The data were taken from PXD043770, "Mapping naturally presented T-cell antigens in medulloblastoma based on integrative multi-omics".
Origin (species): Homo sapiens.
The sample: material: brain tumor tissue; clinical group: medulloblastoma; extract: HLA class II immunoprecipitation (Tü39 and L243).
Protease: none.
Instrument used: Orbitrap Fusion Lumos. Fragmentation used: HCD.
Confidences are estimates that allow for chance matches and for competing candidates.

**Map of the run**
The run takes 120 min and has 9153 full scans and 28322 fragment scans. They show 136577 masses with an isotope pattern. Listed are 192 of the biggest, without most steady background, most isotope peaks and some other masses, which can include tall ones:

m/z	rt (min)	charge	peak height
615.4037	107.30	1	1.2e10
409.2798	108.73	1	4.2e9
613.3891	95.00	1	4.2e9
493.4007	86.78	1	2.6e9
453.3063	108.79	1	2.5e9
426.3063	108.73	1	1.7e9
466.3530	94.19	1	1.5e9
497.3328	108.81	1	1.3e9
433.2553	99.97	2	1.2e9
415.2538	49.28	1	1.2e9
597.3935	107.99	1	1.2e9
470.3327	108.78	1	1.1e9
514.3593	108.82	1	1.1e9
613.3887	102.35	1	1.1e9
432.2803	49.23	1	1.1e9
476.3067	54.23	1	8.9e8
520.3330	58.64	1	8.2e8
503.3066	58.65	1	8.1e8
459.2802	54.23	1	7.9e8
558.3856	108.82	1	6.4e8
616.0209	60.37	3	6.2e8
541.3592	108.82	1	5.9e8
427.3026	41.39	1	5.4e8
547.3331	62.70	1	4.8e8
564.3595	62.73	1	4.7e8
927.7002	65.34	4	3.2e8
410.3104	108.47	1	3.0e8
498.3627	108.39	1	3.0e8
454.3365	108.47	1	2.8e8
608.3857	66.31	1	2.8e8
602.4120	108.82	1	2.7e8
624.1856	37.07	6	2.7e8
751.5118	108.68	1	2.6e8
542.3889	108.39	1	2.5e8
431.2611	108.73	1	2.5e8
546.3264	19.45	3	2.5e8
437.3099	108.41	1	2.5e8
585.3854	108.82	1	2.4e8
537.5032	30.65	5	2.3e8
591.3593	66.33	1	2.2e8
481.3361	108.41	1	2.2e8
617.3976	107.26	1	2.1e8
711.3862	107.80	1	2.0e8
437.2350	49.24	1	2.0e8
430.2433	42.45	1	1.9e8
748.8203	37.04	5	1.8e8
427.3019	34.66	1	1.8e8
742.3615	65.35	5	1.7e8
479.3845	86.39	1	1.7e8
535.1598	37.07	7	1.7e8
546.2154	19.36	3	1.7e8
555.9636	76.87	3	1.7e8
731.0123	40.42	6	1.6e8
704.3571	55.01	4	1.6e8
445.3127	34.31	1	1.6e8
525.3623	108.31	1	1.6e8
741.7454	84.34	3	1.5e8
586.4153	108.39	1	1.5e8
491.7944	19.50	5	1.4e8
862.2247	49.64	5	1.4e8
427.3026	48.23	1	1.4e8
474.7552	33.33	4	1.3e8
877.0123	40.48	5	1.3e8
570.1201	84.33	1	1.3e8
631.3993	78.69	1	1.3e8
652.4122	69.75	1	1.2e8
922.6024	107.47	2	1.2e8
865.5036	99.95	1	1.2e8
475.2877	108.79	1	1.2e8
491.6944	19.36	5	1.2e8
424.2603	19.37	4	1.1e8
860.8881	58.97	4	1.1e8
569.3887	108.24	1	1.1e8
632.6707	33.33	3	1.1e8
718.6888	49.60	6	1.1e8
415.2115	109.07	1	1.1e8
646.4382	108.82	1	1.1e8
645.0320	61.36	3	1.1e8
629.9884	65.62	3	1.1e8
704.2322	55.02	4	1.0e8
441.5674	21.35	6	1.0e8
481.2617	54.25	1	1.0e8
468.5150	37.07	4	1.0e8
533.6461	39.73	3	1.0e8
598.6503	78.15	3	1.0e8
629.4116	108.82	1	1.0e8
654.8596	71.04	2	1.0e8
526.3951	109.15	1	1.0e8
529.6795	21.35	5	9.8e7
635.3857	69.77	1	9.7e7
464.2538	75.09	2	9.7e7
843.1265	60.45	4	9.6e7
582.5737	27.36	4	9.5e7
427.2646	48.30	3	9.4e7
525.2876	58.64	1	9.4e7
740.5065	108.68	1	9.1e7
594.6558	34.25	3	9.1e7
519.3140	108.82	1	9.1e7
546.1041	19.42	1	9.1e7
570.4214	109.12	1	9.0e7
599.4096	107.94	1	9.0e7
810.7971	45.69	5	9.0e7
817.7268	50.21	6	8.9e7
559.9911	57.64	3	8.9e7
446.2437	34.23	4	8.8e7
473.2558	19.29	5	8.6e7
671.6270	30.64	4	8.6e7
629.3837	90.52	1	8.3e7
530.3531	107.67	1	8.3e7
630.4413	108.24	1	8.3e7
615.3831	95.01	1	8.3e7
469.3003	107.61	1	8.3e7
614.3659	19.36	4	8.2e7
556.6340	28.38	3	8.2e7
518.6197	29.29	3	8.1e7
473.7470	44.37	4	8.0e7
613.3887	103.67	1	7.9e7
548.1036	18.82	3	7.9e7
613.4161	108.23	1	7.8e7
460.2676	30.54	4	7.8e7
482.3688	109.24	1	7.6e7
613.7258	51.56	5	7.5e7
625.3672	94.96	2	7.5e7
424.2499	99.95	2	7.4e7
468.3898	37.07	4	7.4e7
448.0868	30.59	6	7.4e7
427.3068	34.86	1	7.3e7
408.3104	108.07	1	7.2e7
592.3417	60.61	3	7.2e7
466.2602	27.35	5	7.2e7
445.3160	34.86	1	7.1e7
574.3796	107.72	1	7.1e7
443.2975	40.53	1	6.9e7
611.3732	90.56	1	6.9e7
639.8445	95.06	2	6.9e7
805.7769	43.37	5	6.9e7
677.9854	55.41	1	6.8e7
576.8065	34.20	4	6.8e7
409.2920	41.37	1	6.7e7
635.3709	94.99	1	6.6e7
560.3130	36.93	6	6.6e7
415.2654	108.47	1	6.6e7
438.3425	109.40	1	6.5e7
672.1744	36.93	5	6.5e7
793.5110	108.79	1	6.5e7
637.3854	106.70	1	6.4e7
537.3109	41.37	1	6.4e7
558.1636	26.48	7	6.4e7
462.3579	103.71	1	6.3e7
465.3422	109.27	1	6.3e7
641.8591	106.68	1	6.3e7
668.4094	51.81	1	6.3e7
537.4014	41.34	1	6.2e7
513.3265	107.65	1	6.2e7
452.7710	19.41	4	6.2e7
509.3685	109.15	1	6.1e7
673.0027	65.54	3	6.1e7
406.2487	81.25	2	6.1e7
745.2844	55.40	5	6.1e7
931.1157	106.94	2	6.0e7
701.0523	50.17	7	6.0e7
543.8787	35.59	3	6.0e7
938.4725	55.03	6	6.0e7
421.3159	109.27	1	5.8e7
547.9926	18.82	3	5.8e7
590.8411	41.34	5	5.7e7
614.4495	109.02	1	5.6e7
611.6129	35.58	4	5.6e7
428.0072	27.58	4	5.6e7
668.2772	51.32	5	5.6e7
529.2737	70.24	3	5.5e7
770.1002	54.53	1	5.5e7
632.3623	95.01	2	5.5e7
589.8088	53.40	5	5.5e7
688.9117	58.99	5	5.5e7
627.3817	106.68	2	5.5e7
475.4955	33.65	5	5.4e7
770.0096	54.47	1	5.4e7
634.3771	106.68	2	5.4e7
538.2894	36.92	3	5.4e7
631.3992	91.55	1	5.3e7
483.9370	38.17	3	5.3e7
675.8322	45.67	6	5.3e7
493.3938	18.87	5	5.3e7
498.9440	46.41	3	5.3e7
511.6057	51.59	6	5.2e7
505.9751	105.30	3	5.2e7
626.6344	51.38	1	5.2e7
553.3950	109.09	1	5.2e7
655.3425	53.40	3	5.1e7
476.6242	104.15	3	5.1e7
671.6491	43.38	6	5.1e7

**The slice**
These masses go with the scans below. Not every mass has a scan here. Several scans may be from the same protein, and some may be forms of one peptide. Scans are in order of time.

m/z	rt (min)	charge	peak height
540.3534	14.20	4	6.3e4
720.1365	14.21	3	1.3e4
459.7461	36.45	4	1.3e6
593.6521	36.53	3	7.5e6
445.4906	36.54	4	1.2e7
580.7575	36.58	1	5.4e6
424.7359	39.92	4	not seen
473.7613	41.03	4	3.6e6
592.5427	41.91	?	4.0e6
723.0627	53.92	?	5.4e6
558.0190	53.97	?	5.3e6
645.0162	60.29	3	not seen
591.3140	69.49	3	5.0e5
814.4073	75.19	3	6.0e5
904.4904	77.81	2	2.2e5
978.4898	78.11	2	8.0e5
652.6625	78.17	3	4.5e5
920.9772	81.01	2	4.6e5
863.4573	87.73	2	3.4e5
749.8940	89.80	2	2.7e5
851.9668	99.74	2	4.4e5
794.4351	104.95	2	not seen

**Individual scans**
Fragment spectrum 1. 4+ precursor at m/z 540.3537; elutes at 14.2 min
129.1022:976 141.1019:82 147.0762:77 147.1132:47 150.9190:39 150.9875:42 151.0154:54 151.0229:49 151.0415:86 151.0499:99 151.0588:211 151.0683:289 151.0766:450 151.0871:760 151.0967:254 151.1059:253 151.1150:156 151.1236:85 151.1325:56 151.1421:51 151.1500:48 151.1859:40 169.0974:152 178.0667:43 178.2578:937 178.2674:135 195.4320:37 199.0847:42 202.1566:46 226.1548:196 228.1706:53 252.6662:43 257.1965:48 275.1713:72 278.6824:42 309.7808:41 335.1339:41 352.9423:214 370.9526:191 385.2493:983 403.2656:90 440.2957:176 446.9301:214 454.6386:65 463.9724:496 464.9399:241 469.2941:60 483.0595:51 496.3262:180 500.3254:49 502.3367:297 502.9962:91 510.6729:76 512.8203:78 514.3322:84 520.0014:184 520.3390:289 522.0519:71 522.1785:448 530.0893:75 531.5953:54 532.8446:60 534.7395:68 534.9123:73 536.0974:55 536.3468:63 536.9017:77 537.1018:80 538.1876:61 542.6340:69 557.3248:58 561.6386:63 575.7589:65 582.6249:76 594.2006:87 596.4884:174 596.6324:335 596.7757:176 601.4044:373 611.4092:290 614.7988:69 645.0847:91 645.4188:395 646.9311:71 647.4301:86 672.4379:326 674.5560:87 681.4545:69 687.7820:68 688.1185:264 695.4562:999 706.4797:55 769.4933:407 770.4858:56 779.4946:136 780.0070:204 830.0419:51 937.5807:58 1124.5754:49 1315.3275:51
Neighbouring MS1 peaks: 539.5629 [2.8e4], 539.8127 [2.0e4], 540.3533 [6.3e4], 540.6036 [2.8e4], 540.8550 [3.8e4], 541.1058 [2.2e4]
Explained peaks: 147.0762 y1; 275.1713 y2; 403.2656 y3; 502.3367 y4; 601.4044 y5; 672.4379 y6; 769.4933 y7; 385.2493 y7++; 937.5807 y9; 469.2941 y9++; 645.0847 y19+++; 687.7820 y20+++; 226.1548 b2; 611.4092 b12++; 440.2957 b13+++; 695.4562 b14++; 463.9724 b14+++; 496.3262 b15+++; 779.4946 b16++; 520.0014 b16+++; 536.0974 parent-NH3++++; 520.3390 b16+++ isotope; 536.3468 parent-NH3++++ isotope
Candidate sequences:
#1 PKGKKAKGKKVAPAPAVVKKQ (confidence 99%)

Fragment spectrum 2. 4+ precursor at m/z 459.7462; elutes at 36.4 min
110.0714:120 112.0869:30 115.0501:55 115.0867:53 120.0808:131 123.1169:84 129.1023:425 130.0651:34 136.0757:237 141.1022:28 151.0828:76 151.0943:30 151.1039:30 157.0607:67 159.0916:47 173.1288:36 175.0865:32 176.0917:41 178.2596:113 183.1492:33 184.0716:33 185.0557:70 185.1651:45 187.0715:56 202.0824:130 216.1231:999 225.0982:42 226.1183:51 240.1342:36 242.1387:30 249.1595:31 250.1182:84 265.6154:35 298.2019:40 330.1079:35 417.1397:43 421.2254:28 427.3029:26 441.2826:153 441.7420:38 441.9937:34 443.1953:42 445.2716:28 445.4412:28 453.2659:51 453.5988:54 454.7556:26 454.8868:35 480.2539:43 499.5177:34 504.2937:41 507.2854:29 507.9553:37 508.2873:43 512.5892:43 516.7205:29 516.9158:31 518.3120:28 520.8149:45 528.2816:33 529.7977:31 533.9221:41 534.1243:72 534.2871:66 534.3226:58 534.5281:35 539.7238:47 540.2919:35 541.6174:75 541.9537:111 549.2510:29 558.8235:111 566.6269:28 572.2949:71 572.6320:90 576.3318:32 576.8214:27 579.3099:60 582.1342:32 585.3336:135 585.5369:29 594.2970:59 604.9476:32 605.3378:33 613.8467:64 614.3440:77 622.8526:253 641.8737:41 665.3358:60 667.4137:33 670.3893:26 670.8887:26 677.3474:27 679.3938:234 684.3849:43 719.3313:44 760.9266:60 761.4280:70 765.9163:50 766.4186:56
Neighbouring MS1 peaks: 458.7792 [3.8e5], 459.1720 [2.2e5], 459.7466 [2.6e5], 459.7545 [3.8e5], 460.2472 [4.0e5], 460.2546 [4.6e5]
Explained peaks: 549.2510 y5; 677.3474 y6; 558.8235 y10++; 622.8526 y11++; 679.3938 y12++; 453.2659 y12+++; 760.9266 y13++; 202.0824 b2; 187.0715 y2-H2O; 613.8467 y11-H2O++; 614.3440 y11-NH3++; 670.3893 y12-H2O++; 184.0716 b2-H2O; 185.0557 b2-NH3; 427.3029 internal-GIKK; 112.0869 Imm-R-NH3; 136.0757 Imm-Y; 453.5988 y12+++ isotope; 670.8887 y12-H2O++ isotope; 761.4280 y13++ isotope
Candidate sequences:
#1 SNNYLQIRGIKKTDEG (confidence 90%)

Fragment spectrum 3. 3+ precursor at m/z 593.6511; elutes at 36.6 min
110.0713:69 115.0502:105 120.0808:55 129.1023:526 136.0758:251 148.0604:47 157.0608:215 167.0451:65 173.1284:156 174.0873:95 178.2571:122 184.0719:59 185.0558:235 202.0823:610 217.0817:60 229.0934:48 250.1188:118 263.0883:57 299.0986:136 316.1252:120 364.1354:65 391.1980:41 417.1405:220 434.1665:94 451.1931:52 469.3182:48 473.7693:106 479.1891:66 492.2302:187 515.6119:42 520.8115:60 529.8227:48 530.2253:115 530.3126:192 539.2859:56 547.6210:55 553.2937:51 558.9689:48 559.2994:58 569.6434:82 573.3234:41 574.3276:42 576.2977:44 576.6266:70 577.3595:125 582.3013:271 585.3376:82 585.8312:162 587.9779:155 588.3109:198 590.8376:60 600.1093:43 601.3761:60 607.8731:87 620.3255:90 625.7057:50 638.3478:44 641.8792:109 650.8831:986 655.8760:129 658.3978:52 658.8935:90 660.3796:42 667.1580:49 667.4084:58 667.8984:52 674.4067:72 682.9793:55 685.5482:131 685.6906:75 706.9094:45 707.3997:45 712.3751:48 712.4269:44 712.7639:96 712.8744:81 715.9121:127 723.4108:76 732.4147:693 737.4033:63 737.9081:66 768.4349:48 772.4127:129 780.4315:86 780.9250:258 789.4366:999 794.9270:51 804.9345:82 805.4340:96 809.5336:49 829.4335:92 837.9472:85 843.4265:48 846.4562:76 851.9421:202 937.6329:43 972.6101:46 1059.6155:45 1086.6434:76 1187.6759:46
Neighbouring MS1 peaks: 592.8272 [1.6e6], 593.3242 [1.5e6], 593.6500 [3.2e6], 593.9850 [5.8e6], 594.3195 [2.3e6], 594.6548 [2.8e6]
Relative to scan 2, the neutral mass is about 57.02 Da lighter. Recurring here: scan 2's b2. Moved by the same mass, divided by the ion's charge: that scan's y5 to 492.2302 (y4 here), y6 to 620.3255 (y5 here), y10++ to 530.3126 (y9++ here), y12++ to 650.8831 (y11++ here), y13++ to 732.4147 (y12++ here).
Explained peaks: 148.0604 y1; 263.0883 y2; 364.1354 y3; 492.2302 y4; 620.3255 y5; 473.7693 y8++; 1059.6155 y9; 530.3126 y9++; 1187.6759 y10; 650.8831 y11++; 732.4147 y12++; 789.4366 y13++; 846.4562 y14++; 202.0823 b2; 316.1252 b3; 479.1891 b4; 772.4127 y7-H2O; 585.3376 y10-H2O++; 585.8312 y10-NH3++; 641.8792 y11-H2O++; 723.4108 y12-H2O++; 780.4315 y13-H2O++; 780.9250 y13-NH3++; 837.9472 y14-NH3++; 184.0719 b2-H2O; 185.0558 b2-NH3; 299.0986 b3-NH3; 174.0873 a2; 451.1931 a4; 587.9779 parent-NH3+++; 217.0817 internal-TD; 229.0934 internal-NN; 391.1980 internal-NYL; 136.0758 Imm-Y; 588.3109 parent-NH3+++ isotope
Candidate sequences:
#1 SNNYLQIRGIKKTDE (confidence 99%)

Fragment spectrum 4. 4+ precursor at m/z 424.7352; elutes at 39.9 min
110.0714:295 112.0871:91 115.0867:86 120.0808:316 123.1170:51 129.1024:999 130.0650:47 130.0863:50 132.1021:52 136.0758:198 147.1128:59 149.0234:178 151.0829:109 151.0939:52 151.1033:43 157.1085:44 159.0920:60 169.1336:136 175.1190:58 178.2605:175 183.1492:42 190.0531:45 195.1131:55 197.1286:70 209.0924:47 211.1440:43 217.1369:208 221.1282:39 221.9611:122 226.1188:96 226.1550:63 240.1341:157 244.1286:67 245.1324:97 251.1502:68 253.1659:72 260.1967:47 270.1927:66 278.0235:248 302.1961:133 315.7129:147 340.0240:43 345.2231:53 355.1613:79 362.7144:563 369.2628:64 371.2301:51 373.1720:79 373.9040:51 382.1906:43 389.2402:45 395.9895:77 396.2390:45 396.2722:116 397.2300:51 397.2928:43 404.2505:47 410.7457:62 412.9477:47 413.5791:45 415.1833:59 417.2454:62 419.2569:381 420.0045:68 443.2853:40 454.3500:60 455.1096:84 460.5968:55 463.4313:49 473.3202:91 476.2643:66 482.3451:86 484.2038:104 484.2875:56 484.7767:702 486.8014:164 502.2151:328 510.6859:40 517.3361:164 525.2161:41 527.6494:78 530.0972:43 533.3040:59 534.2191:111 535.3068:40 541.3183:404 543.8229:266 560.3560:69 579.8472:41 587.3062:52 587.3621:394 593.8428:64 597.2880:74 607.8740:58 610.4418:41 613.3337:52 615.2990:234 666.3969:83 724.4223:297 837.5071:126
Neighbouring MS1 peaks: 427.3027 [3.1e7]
Explained peaks: 345.2231 y3; 473.3202 y4; 587.3621 y5; 724.4223 y6; 362.7144 y6++; 837.5071 y7; 419.2569 y7++; 484.7767 y8++; 541.3183 y9++; 244.1286 b2; 373.1720 b3; 502.2151 b4; 615.2990 b5; 410.7457 y7-NH3++; 476.2643 y8-NH3++; 226.1188 b2-H2O; 355.1613 b3-H2O; 484.2038 b4-H2O; 597.2880 b5-H2O; 587.3062 a5; 382.1906 internal-MLH; 110.0714 Imm-H; 112.0871 Imm-R-NH3
Candidate sequences:
#1 DKEEILMLHNKLRG (confidence 99%)

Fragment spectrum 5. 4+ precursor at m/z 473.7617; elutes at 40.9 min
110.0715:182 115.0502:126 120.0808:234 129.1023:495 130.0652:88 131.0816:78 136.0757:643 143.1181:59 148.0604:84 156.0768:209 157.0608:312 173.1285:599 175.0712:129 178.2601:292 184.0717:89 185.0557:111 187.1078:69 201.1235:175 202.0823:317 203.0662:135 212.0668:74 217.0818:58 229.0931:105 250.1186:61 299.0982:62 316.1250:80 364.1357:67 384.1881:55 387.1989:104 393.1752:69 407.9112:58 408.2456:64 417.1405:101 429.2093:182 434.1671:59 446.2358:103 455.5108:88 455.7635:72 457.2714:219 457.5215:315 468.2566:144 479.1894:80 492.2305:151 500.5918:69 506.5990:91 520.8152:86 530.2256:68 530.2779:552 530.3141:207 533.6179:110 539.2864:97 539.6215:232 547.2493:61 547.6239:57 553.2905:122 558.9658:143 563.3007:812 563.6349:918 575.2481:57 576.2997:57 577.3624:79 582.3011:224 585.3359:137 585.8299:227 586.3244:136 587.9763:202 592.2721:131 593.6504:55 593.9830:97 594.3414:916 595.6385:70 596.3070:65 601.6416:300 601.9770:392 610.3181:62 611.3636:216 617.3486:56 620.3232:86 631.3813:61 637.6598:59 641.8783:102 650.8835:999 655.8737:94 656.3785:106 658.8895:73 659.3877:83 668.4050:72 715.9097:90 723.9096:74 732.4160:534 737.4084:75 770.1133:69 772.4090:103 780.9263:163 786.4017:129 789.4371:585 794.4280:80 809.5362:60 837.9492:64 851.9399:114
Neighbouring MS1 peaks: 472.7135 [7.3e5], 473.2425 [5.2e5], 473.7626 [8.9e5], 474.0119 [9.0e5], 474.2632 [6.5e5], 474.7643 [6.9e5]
Against scan 3, this peptide measures about 113.09 Da heavier. Shared peaks include scan 3's y1, y3, y4, y5, y9++, y11++, y12++ and y13++. Shifted by that mass: that scan's b3 to 429.2093 (b4 here), b4 to 592.2721 (b5 here).
Explained peaks: 148.0604 y1; 364.1357 y3; 492.2305 y4; 620.3232 y5; 530.3141 y9++; 594.3414 y10++; 650.8835 y11++; 732.4160 y12++; 789.4371 y13++; 593.6504 y15+++; 201.1235 b2; 429.2093 b4; 592.2721 b5; 585.3359 y10-H2O++; 585.8299 y10-NH3++; 641.8783 y11-H2O++; 780.9263 y13-NH3++; 837.9492 y14-NH3++; 575.2481 b5-NH3; 173.1285 a2; 316.1250 internal-SNN; 479.1894 internal-SNNY; 136.0757 Imm-Y; 593.9830 y15+++ isotope
Candidate sequences:
#1 LSNNYLQIRGIKKTDE (confidence 99%)

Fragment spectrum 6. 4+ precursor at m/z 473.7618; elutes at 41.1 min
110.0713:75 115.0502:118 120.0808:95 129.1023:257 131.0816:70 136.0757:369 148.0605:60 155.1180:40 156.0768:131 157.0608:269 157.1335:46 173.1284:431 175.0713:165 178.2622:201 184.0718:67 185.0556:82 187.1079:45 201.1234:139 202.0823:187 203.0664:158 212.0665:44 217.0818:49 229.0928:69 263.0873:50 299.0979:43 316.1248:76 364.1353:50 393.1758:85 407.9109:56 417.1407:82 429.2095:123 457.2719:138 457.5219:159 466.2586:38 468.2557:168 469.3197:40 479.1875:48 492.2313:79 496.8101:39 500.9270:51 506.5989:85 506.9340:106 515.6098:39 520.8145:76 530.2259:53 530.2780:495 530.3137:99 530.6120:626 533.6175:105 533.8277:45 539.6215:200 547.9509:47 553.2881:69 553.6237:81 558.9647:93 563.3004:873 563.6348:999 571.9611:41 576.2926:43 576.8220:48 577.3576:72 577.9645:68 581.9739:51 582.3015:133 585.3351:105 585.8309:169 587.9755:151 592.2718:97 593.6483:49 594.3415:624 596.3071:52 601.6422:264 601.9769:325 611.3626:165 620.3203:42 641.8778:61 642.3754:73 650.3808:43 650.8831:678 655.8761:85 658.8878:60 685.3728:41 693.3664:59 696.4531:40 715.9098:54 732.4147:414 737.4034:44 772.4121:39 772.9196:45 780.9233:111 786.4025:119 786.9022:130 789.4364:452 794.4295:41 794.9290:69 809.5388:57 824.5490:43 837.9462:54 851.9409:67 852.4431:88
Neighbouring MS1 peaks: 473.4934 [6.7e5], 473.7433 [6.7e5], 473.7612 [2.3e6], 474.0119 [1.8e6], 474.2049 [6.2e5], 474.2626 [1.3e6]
The same precursor as scan 5 and at about the same time. Shared peaks include scan 5's y4, y5, y9++, y10++, y11++, y12++, y13++ and y15+++.
Explained peaks: 148.0605 y1; 263.0873 y2; 364.1353 y3; 492.2313 y4; 620.3203 y5; 530.3137 y9++; 594.3415 y10++; 650.8831 y11++; 732.4147 y12++; 789.4364 y13++; 593.6483 y15+++; 201.1234 b2; 429.2095 b4; 592.2718 b5; 585.3351 y10-H2O++; 585.8309 y10-NH3++; 641.8778 y11-H2O++; 642.3754 y11-NH3++; 780.9233 y13-NH3++; 837.9462 y14-NH3++; 173.1284 a2; 316.1248 internal-SNN; 479.1875 internal-SNNY; 136.0757 Imm-Y
Candidate sequences:
#1 LSNNYLQIRGIKKTDE (confidence 99%)

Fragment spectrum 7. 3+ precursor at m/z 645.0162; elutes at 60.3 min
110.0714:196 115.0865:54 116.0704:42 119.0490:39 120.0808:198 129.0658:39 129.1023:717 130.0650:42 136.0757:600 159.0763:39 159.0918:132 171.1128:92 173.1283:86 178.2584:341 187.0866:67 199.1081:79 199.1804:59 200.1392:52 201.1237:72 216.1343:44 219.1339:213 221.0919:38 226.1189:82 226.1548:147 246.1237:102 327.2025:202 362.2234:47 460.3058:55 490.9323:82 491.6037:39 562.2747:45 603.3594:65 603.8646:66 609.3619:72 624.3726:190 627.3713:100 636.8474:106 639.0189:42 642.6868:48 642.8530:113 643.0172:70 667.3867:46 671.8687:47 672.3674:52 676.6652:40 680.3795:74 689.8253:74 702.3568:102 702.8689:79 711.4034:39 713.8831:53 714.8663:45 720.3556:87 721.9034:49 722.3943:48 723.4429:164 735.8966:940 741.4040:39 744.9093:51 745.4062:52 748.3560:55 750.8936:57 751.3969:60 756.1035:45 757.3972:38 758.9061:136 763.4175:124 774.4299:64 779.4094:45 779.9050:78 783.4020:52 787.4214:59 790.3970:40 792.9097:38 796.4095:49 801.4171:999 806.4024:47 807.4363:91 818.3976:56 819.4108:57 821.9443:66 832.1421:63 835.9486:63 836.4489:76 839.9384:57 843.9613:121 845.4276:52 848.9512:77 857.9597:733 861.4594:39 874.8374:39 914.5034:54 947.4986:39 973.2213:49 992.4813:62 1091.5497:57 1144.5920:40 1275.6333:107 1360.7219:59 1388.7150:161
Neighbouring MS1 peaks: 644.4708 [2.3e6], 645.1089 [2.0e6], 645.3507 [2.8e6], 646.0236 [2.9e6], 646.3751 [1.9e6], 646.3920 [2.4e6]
Explained peaks: 219.1339 y2; 861.4594 y7; 199.1081 b2; 327.2025 b3; 624.3726 b6; 723.4429 b7; 362.2234 b7++; 671.8687 b11++; 735.8966 b12++; 801.4171 b13++; 857.9597 b14++; 914.5034 b15++; 201.1237 y2-H2O; 792.9097 b13-NH3++; 848.9512 b14-H2O++; 171.1128 a2; 639.0189 parent-H2O+++; 226.1548 internal-PK; 562.2747 internal-YRNQ; 136.0757 Imm-Y; 159.0918 Imm-W; 672.3674 b11++ isotope
Candidate sequences:
#1 TPKPTVVWYRNQMLIS (confidence 99%)

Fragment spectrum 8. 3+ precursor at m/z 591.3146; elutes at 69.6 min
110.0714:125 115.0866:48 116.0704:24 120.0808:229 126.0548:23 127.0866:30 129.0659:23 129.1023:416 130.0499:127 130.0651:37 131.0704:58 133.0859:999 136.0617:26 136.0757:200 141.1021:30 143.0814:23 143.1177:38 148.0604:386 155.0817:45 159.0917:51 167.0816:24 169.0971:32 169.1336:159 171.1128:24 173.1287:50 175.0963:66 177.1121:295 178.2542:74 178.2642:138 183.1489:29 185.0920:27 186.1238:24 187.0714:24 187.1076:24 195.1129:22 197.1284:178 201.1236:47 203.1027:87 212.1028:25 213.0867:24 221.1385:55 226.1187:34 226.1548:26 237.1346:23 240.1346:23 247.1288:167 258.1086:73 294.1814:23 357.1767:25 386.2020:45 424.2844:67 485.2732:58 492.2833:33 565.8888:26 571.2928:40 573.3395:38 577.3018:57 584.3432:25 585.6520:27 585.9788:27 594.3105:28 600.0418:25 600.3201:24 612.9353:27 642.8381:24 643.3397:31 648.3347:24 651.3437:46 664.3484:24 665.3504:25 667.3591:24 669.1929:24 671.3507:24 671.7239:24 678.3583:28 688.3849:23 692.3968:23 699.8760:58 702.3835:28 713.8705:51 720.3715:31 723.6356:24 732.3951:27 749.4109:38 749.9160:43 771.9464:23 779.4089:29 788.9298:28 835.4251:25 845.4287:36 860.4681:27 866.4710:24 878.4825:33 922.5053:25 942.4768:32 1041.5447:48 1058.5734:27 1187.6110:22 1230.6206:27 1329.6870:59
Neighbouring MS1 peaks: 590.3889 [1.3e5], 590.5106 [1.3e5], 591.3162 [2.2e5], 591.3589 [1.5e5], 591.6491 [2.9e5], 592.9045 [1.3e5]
Explained peaks: 148.0604 y1; 247.1288 y2; 197.1284 b2; 294.1814 b3; 692.3968 b7; 878.4825 b8; 1041.5447 b9; 642.8381 b11++; 678.3583 b12++; 713.8705 b13++; 130.0499 y1-H2O; 779.4089 y14-H2O++; 573.3395 b6-H2O; 860.4681 b8-H2O; 169.1336 a2; 258.1086 internal-DAA; 357.1767 internal-DAAV; 386.2020 internal-KDAA; 492.2833 internal-PPPSI; 136.0757 Imm-Y; 159.0917 Imm-W; 643.3397 b11++ isotope
Candidate sequences:
#1 VPPPSITWYKDAAVVE (confidence 99%)

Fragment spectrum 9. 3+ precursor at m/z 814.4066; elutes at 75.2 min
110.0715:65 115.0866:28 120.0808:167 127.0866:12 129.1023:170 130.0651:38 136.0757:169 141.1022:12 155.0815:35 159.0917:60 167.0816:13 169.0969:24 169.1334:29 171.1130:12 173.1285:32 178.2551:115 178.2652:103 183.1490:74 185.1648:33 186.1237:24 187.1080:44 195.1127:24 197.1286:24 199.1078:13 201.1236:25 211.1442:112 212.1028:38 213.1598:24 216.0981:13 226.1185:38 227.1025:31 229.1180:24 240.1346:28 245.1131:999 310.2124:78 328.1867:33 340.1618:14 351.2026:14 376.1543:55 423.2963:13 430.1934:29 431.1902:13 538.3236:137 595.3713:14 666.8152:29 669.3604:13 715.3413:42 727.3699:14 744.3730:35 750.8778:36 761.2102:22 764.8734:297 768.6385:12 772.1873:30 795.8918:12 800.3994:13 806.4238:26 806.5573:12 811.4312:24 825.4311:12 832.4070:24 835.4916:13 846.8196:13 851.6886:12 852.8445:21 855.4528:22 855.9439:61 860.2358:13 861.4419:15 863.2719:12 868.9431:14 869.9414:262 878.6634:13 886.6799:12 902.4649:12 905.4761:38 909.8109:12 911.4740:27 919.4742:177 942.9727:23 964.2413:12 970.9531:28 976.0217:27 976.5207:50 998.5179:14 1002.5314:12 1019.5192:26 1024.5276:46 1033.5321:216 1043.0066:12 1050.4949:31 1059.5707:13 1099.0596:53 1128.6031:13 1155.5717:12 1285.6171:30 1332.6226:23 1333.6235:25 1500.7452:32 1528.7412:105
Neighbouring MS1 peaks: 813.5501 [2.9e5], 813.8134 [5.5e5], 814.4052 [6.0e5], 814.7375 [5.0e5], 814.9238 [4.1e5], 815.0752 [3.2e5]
Explained peaks: 245.1131 y2; 376.1543 y3; 430.1934 b4; 1050.4949 b9; 1332.6226 b12; 666.8152 b12++; 715.3413 b13++; 1528.7412 b14; 764.8734 b14++; 869.9414 b16++; 919.4742 b17++; 976.0217 b18++; 1033.5321 b19++; 1099.0596 b20++; 226.1185 b2-H2O; 227.1025 b2-NH3; 1024.5276 b19-H2O++; 1500.7452 a14; 141.1022 internal-AP-CO; 169.0969 internal-AP; 169.1334 internal-PV-CO; 183.1490 internal-PL-CO; 185.1648 internal-LV-CO; 197.1286 internal-PV; 201.1236 internal-ID-CO; 211.1442 internal-PL; 212.1028 internal-PN; 213.1598 internal-LV; 229.1180 internal-ID; 310.2124 internal-VPL; 328.1867 internal-VID; 423.2963 internal-PLVI; 538.3236 internal-PLVID; 669.3604 internal-PLVIDM; 120.0808 Imm-F; 976.5207 b18++ isotope; 1333.6235 b12 isotope
Candidate sequences:
#1 KDADSTEFRPNAPVPLVIDMPE (confidence 90%)

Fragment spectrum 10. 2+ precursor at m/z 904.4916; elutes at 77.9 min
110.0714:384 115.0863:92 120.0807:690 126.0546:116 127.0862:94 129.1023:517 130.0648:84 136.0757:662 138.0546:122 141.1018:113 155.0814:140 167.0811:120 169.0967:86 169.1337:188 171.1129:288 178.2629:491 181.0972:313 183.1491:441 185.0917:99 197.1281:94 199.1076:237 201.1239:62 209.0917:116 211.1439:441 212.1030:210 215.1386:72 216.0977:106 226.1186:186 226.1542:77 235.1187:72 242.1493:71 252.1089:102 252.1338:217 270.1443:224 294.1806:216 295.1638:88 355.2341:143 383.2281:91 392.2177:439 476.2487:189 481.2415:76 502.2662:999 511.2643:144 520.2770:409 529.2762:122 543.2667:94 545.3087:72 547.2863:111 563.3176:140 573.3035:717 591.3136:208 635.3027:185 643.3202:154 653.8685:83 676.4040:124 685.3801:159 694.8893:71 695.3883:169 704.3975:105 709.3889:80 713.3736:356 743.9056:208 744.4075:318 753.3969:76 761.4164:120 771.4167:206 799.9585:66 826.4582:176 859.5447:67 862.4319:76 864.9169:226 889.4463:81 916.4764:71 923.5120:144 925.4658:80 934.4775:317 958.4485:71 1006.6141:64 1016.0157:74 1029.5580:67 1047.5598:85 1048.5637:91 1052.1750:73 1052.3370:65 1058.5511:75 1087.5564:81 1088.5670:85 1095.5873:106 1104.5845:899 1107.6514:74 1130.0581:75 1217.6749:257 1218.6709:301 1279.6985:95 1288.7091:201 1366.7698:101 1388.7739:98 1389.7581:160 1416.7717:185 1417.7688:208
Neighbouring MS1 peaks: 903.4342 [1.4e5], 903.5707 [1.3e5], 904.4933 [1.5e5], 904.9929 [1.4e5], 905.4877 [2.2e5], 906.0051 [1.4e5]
Explained peaks: 295.1638 y2; 392.2177 y3; 529.2762 y4; 643.3202 y5; 771.4167 y6; 934.4775 y7; 1047.5598 y8; 1104.5845 y9; 1217.6749 y10; 1288.7091 y11; 1389.7581 y12; 695.3883 y12++; 743.9056 y13++; 209.0917 b2; 520.2770 b5; 591.3136 b6; 704.3975 b7; 761.4164 b8; 1279.6985 b12; 1416.7717 b13; 511.2643 y4-H2O; 1087.5564 y9-NH3; 502.2662 b5-H2O; 573.3035 b6-H2O; 181.0972 a2; 294.1806 a3; 563.3176 a6; 676.4040 a7; 1388.7739 a13; 171.1129 internal-IG; 183.1491 internal-PL-CO; 199.1076 internal-PT; 211.1439 internal-PL; 235.1187 internal-HP; 242.1493 internal-AIG; 252.1089 internal-NH; 252.1338 internal-PTA-H2O; 270.1443 internal-PTA; 355.2341 internal-AIGL; 383.2281 internal-LPTA; 543.2667 internal-YKNH; 110.0714 Imm-H; 136.0757 Imm-Y; 744.4075 y13++ isotope; 1048.5637 y8 isotope; 1088.5670 y9-NH3 isotope; 1218.6709 y10 isotope; 1417.7688 b13 isotope
Candidate sequences:
#1 (pyro)-QPLPTAIGLYKNHPLY (confidence 99%)

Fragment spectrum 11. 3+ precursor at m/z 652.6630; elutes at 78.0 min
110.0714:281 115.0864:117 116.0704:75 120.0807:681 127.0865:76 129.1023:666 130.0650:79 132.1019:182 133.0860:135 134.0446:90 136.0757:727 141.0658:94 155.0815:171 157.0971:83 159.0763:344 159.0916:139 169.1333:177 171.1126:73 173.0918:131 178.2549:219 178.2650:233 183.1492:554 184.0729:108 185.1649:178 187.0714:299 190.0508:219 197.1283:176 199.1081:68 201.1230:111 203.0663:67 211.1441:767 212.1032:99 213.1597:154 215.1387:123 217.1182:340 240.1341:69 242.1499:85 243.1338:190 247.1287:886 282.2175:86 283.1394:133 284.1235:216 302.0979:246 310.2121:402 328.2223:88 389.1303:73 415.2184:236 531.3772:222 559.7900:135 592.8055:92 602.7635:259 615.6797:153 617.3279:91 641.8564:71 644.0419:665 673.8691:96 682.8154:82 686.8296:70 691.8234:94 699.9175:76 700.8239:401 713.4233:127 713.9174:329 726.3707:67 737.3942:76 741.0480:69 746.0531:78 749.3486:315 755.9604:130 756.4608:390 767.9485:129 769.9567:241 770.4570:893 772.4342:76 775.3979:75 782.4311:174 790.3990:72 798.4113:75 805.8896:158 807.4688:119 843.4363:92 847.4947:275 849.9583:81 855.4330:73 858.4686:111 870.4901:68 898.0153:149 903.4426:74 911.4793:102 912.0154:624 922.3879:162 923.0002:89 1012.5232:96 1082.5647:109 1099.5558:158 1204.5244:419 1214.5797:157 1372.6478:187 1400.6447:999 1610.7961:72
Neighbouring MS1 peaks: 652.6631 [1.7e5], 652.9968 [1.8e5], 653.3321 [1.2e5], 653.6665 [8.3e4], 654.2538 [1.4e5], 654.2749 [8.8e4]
Explained peaks: 134.0446 y1; 247.1287 y2; 187.0714 b2; 302.0979 b3; 389.1303 b4; 922.3879 b8; 1204.5244 b11; 602.7635 b11++; 1400.6447 b13; 700.8239 b13++; 749.3486 b14++; 1610.7961 b15; 805.8896 b15++; 855.4330 b16++; 691.8234 b13-H2O++; 159.0763 a2; 1372.6478 a13; 283.1394 internal-PNA; 310.2121 internal-VPL; 120.0807 Imm-F
Candidate sequences:
#1 DADSTEFRPNAPVPLVID (confidence 99%)

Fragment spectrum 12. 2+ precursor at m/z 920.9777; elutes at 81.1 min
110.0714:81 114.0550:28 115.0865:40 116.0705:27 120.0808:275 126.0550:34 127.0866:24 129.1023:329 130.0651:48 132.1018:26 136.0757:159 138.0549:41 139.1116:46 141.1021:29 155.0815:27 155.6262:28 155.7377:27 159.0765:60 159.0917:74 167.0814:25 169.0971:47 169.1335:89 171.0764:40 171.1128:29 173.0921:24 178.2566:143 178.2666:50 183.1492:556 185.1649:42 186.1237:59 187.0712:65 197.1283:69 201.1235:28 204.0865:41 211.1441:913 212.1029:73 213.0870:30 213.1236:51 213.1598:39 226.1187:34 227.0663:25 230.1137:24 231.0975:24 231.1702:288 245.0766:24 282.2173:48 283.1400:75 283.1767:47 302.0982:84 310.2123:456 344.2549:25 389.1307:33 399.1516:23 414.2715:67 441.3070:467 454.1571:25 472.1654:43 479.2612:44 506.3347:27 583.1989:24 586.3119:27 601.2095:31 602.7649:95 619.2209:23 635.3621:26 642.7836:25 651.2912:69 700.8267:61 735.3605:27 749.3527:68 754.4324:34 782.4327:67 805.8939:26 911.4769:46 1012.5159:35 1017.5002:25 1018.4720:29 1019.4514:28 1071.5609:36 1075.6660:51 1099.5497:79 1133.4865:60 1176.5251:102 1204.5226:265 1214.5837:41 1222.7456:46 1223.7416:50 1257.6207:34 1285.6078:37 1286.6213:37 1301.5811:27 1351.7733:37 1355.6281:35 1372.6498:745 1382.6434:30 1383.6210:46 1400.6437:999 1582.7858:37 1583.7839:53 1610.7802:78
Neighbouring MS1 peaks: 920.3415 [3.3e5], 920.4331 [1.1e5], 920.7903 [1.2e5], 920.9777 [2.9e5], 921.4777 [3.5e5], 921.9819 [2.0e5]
Against scan 11, the neutral mass is about 115.03 Da lighter. Shared peaks include scan 11's b4, b11, b11++, b13, b13++, b14++, b15 and b15++. Shifted by that mass: that scan's y2 to 132.1018 (y1 here).
Explained peaks: 132.1018 y1; 231.1702 y2; 344.2549 y3; 441.3070 y4; 1075.6660 y10; 1351.7733 y12; 187.0712 b2; 302.0982 b3; 389.1307 b4; 619.2209 b6; 1019.4514 b9; 1133.4865 b10; 1204.5226 b11; 602.7649 b11++; 1301.5811 b12; 651.2912 b12++; 1400.6437 b13; 700.8267 b13++; 749.3527 b14++; 1610.7802 b15; 805.8939 b15++; 213.1598 y2-H2O; 472.1654 b5-H2O; 601.2095 b6-H2O; 642.7836 b12-NH3++; 1382.6434 b13-H2O; 1383.6210 b13-NH3; 159.0765 a2; 1176.5251 a11; 1372.6498 a13; 1582.7858 a15; 283.1400 internal-PNA; 310.2123 internal-VPL; 479.2612 internal-PNAPV; 506.3347 internal-PVPLV; 120.0808 Imm-F; 1583.7839 a15 isotope
Candidate sequences:
#1 DADSTEFRPNAPVPLVI (confidence 99%)

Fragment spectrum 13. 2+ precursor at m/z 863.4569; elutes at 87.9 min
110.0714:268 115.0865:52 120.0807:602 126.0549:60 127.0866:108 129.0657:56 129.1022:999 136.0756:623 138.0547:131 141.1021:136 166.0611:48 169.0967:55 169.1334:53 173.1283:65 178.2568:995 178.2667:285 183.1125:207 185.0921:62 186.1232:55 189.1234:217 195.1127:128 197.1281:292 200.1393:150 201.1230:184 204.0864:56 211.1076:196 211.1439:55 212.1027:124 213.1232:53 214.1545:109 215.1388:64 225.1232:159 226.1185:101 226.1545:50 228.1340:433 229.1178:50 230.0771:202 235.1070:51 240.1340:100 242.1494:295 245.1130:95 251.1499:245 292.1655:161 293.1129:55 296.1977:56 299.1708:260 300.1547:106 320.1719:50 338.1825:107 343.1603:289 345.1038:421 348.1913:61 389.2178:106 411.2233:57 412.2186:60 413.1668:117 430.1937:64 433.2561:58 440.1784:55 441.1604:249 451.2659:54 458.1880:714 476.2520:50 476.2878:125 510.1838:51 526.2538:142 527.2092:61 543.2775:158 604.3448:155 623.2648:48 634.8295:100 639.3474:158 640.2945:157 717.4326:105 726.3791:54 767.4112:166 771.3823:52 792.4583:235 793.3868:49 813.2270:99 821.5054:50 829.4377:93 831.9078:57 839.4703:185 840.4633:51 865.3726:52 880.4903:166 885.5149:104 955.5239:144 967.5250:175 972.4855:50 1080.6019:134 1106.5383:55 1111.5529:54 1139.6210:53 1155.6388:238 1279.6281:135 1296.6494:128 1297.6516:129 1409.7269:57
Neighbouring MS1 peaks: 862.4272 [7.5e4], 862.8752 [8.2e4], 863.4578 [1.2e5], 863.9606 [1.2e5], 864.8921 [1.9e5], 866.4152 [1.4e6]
Explained peaks: 189.1234 y2; 792.4583 y7; 955.5239 y8; 1155.6388 y10; 228.1340 b2; 343.1603 b3; 458.1880 b4; 771.3823 b7; 1296.6494 b11; 1409.7269 b12; 299.1708 y3-H2O; 300.1547 y3-NH3; 211.1076 b2-NH3; 440.1784 b4-H2O; 441.1604 b4-NH3; 640.2945 b6-H2O; 1279.6281 b11-NH3; 200.1393 a2; 430.1937 a4; 345.1038 internal-NDD; 348.1913 internal-SFL; 389.2178 internal-FLQ; 476.2520 internal-SFLQ; 476.2878 internal-KSFL; 120.0807 Imm-F; 136.0756 Imm-Y; 1297.6516 b11 isotope
Candidate sequences:
#1 LNDDISLYKSFLQLG (confidence 99%)

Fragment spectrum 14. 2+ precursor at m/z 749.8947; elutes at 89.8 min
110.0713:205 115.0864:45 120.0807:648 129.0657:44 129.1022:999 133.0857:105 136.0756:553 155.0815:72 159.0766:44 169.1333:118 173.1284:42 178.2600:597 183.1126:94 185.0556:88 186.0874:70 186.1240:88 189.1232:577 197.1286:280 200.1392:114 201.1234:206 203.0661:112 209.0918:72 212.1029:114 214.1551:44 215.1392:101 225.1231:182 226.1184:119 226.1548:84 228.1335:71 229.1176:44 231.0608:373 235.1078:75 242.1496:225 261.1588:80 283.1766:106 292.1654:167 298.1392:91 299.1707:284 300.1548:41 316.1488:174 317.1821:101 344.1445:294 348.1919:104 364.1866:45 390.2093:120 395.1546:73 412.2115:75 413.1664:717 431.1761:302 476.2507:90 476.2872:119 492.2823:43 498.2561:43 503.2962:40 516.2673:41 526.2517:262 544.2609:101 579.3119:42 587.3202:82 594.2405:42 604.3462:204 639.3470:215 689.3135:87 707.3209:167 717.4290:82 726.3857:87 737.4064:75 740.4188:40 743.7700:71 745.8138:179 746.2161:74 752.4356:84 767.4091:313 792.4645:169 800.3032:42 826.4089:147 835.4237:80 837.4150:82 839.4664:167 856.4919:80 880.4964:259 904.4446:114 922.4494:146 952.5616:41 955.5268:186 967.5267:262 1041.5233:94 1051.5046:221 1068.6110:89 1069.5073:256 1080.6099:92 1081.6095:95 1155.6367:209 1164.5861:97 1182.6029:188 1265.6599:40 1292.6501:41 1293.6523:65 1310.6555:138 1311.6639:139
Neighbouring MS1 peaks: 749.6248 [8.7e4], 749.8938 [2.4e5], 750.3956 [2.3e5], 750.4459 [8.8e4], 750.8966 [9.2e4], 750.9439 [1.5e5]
Against scan 13, the neutral mass is about 227.12 Da lighter. The peaks in common include scan 13's y2, y7, y8 and y10. Shifted by that mass: that scan's b4 to 231.0608 (b2 here), b7 to 544.2609 (b5 here), b11 to 1069.5073 (b9 here), b12 to 1182.6029 (b10 here).
Explained peaks: 189.1232 y2; 317.1821 y3; 792.4645 y7; 955.5268 y8; 1068.6110 y9; 1155.6367 y10; 231.0608 b2; 344.1445 b3; 431.1761 b4; 544.2609 b5; 707.3209 b6; 835.4237 b7; 922.4494 b8; 1069.5073 b9; 1182.6029 b10; 1310.6555 b11; 299.1707 y3-H2O; 300.1548 y3-NH3; 413.1664 b4-H2O; 526.2517 b5-H2O; 689.3135 b6-H2O; 904.4446 b8-H2O; 1051.5046 b9-H2O; 1164.5861 b10-H2O; 1292.6501 b11-H2O; 203.0661 a2; 316.1488 a3; 516.2673 a5; 1041.5233 a9; 173.1284 internal-IS-CO; 183.1126 internal-IS-H2O; 201.1234 internal-IS; 214.1551 internal-LQ-CO; 229.1176 internal-DI; 235.1078 internal-SF; 242.1496 internal-LQ; 261.1588 internal-FL; 292.1654 internal-YK; 348.1919 internal-SFL; 364.1866 internal-SLY; 476.2507 internal-SFLQ; 476.2872 internal-KSFL; 492.2823 internal-SLYK; 120.0807 Imm-F; 136.0756 Imm-Y; 1311.6639 b11 isotope
Candidate sequences:
#1 DDISLYKSFLQLG (confidence 99%)

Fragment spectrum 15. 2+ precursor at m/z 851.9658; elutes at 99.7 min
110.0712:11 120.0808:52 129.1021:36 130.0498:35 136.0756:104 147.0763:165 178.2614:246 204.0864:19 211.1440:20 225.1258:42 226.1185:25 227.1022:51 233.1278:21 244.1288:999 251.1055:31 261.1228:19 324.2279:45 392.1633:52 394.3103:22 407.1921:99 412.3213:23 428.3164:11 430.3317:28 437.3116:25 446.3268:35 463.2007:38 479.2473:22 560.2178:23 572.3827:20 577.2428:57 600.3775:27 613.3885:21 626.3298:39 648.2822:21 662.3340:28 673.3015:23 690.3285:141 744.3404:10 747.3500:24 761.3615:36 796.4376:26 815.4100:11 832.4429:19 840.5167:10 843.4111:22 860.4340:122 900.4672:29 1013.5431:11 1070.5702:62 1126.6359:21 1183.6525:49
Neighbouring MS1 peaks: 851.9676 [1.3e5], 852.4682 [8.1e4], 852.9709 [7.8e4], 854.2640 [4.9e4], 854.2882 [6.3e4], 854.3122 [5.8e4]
Explained peaks: 147.0763 y1; 244.1288 y2; 407.1921 y3; 747.3500 b7; 860.4340 b8; 1070.5702 b10; 1183.6525 b11; 130.0498 y1-NH3; 226.1185 y2-H2O; 227.1022 y2-NH3; 796.4376 b8-CH4SO; 843.4111 b8-NH3; 832.4429 a8; 211.1440 internal-IP; 233.1278 internal-YP-CO; 261.1228 internal-YP; 324.2279 internal-IPL; 392.1633 internal-PFM(ox); 437.3116 internal-IPLL; 463.2007 internal-APFM(ox); 577.2428 internal-PFM(ox)AN; 600.3775 internal-PLLLY; 690.3285 internal-PFM(ox)ANI; 120.0808 Imm-F; 136.0756 Imm-Y
Candidate sequences:
#1 VAPFM(ox)ANIPLLLYPQ (confidence 99%)

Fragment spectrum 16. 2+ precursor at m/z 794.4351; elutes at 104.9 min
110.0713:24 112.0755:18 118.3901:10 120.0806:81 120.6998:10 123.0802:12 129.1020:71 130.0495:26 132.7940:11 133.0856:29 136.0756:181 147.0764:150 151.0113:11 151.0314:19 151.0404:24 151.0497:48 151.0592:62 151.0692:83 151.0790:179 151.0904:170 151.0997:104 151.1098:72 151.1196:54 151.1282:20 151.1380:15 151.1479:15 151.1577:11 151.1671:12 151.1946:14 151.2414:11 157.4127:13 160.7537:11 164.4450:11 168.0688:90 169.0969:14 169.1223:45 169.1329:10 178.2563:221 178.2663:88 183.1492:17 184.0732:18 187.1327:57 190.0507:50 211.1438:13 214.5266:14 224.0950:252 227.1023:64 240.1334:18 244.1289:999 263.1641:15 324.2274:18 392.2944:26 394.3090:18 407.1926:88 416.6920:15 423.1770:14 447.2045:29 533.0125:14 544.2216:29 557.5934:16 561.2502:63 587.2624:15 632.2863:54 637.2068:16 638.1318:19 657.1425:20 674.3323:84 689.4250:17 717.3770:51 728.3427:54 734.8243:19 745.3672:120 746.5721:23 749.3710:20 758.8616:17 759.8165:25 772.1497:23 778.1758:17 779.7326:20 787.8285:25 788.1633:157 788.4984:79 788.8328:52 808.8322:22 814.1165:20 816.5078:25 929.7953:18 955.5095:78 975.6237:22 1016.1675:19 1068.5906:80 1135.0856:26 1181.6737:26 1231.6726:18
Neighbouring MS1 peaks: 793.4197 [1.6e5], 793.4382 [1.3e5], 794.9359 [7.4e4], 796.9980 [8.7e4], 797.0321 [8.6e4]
Compared with scan 15, this peptide measures about 115.06 Da lighter. Shared peaks include scan 15's y1, y2 and y3. Moved by the same mass: scan 15's b7 to 632.2863 (b6 here), b8 to 745.3672 (b7 here), b10 to 955.5095 (b9 here), b11 to 1068.5906 (b10 here).
Explained peaks: 147.0764 y1; 244.1289 y2; 407.1926 y3; 169.0969 b2; 447.2045 b4; 632.2863 b6; 745.3672 b7; 955.5095 b9; 1068.5906 b10; 1181.6737 b11; 130.0495 y1-NH3; 227.1023 y2-NH3; 728.3427 b7-NH3; 717.3770 a7; 324.2274 internal-IPL; 561.2502 internal-PFMAN; 674.3323 internal-PFMANI; 120.0806 Imm-F; 136.0756 Imm-Y
Candidate sequences:
#1 APFMANIPLLLYPQ (confidence 98%)

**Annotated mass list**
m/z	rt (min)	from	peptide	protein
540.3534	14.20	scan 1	PKGKKAKGKKVAPAPAVVKKQ	RPL7A
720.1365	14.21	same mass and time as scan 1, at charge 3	PKGKKAKGKKVAPAPAVVKKQ	RPL7A
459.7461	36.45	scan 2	SNNYLQIRGIKKTDEG	NCAM1
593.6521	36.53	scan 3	SNNYLQIRGIKKTDE	NCAM1
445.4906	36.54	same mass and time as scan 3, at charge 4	SNNYLQIRGIKKTDE	NCAM1
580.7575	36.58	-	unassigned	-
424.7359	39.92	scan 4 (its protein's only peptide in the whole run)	DKEEILMLHNKLRG	CRISPLD2 (rests on one peptide)
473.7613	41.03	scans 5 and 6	LSNNYLQIRGIKKTDE	NCAM1
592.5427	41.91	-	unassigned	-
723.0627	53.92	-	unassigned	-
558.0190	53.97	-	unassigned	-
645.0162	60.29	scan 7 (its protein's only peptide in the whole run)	TPKPTVVWYRNQMLIS	PTK7 (rests on one peptide)
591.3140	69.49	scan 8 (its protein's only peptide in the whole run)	VPPPSITWYKDAAVVE	SDK2 (rests on one peptide)
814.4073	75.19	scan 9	KDADSTEFRPNAPVPLVIDMPE	CTPS2
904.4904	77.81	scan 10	(pyro)-QPLPTAIGLYKNHPLY	XPC
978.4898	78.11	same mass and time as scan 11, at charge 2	DADSTEFRPNAPVPLVID	CTPS2
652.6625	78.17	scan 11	DADSTEFRPNAPVPLVID	CTPS2
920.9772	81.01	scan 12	DADSTEFRPNAPVPLVI	CTPS2
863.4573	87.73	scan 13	LNDDISLYKSFLQLG	ATP6V0C
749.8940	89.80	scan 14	DDISLYKSFLQLG	ATP6V0C
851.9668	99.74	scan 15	VAPFM(ox)ANIPLLLYPQ	PSAP
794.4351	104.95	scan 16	APFMANIPLLLYPQ	PSAP

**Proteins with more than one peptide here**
- Scans 2, 3, 5 and 6: 3 peptides of Neural cell adhesion molecule 1 (NCAM1, P13591). These scans cover residues 169-185 of its 858 residues.
- Scans 9, 11 and 12: 3 peptides of CTP synthase 2 (CTPS2, Q9NRF8). These scans cover residues 417-438 of its 586 residues.
- Scans 13 and 14: 2 peptides of V-type proton ATPase 16 kDa proteolipid subunit c (ATP6V0C, P27449). These scans cover residues 80-94 of its 155 residues.
- Scans 15 and 16: 2 peptides of Prosaposin (PSAP, P07602). These scans cover residues 168-182 of its 524 residues.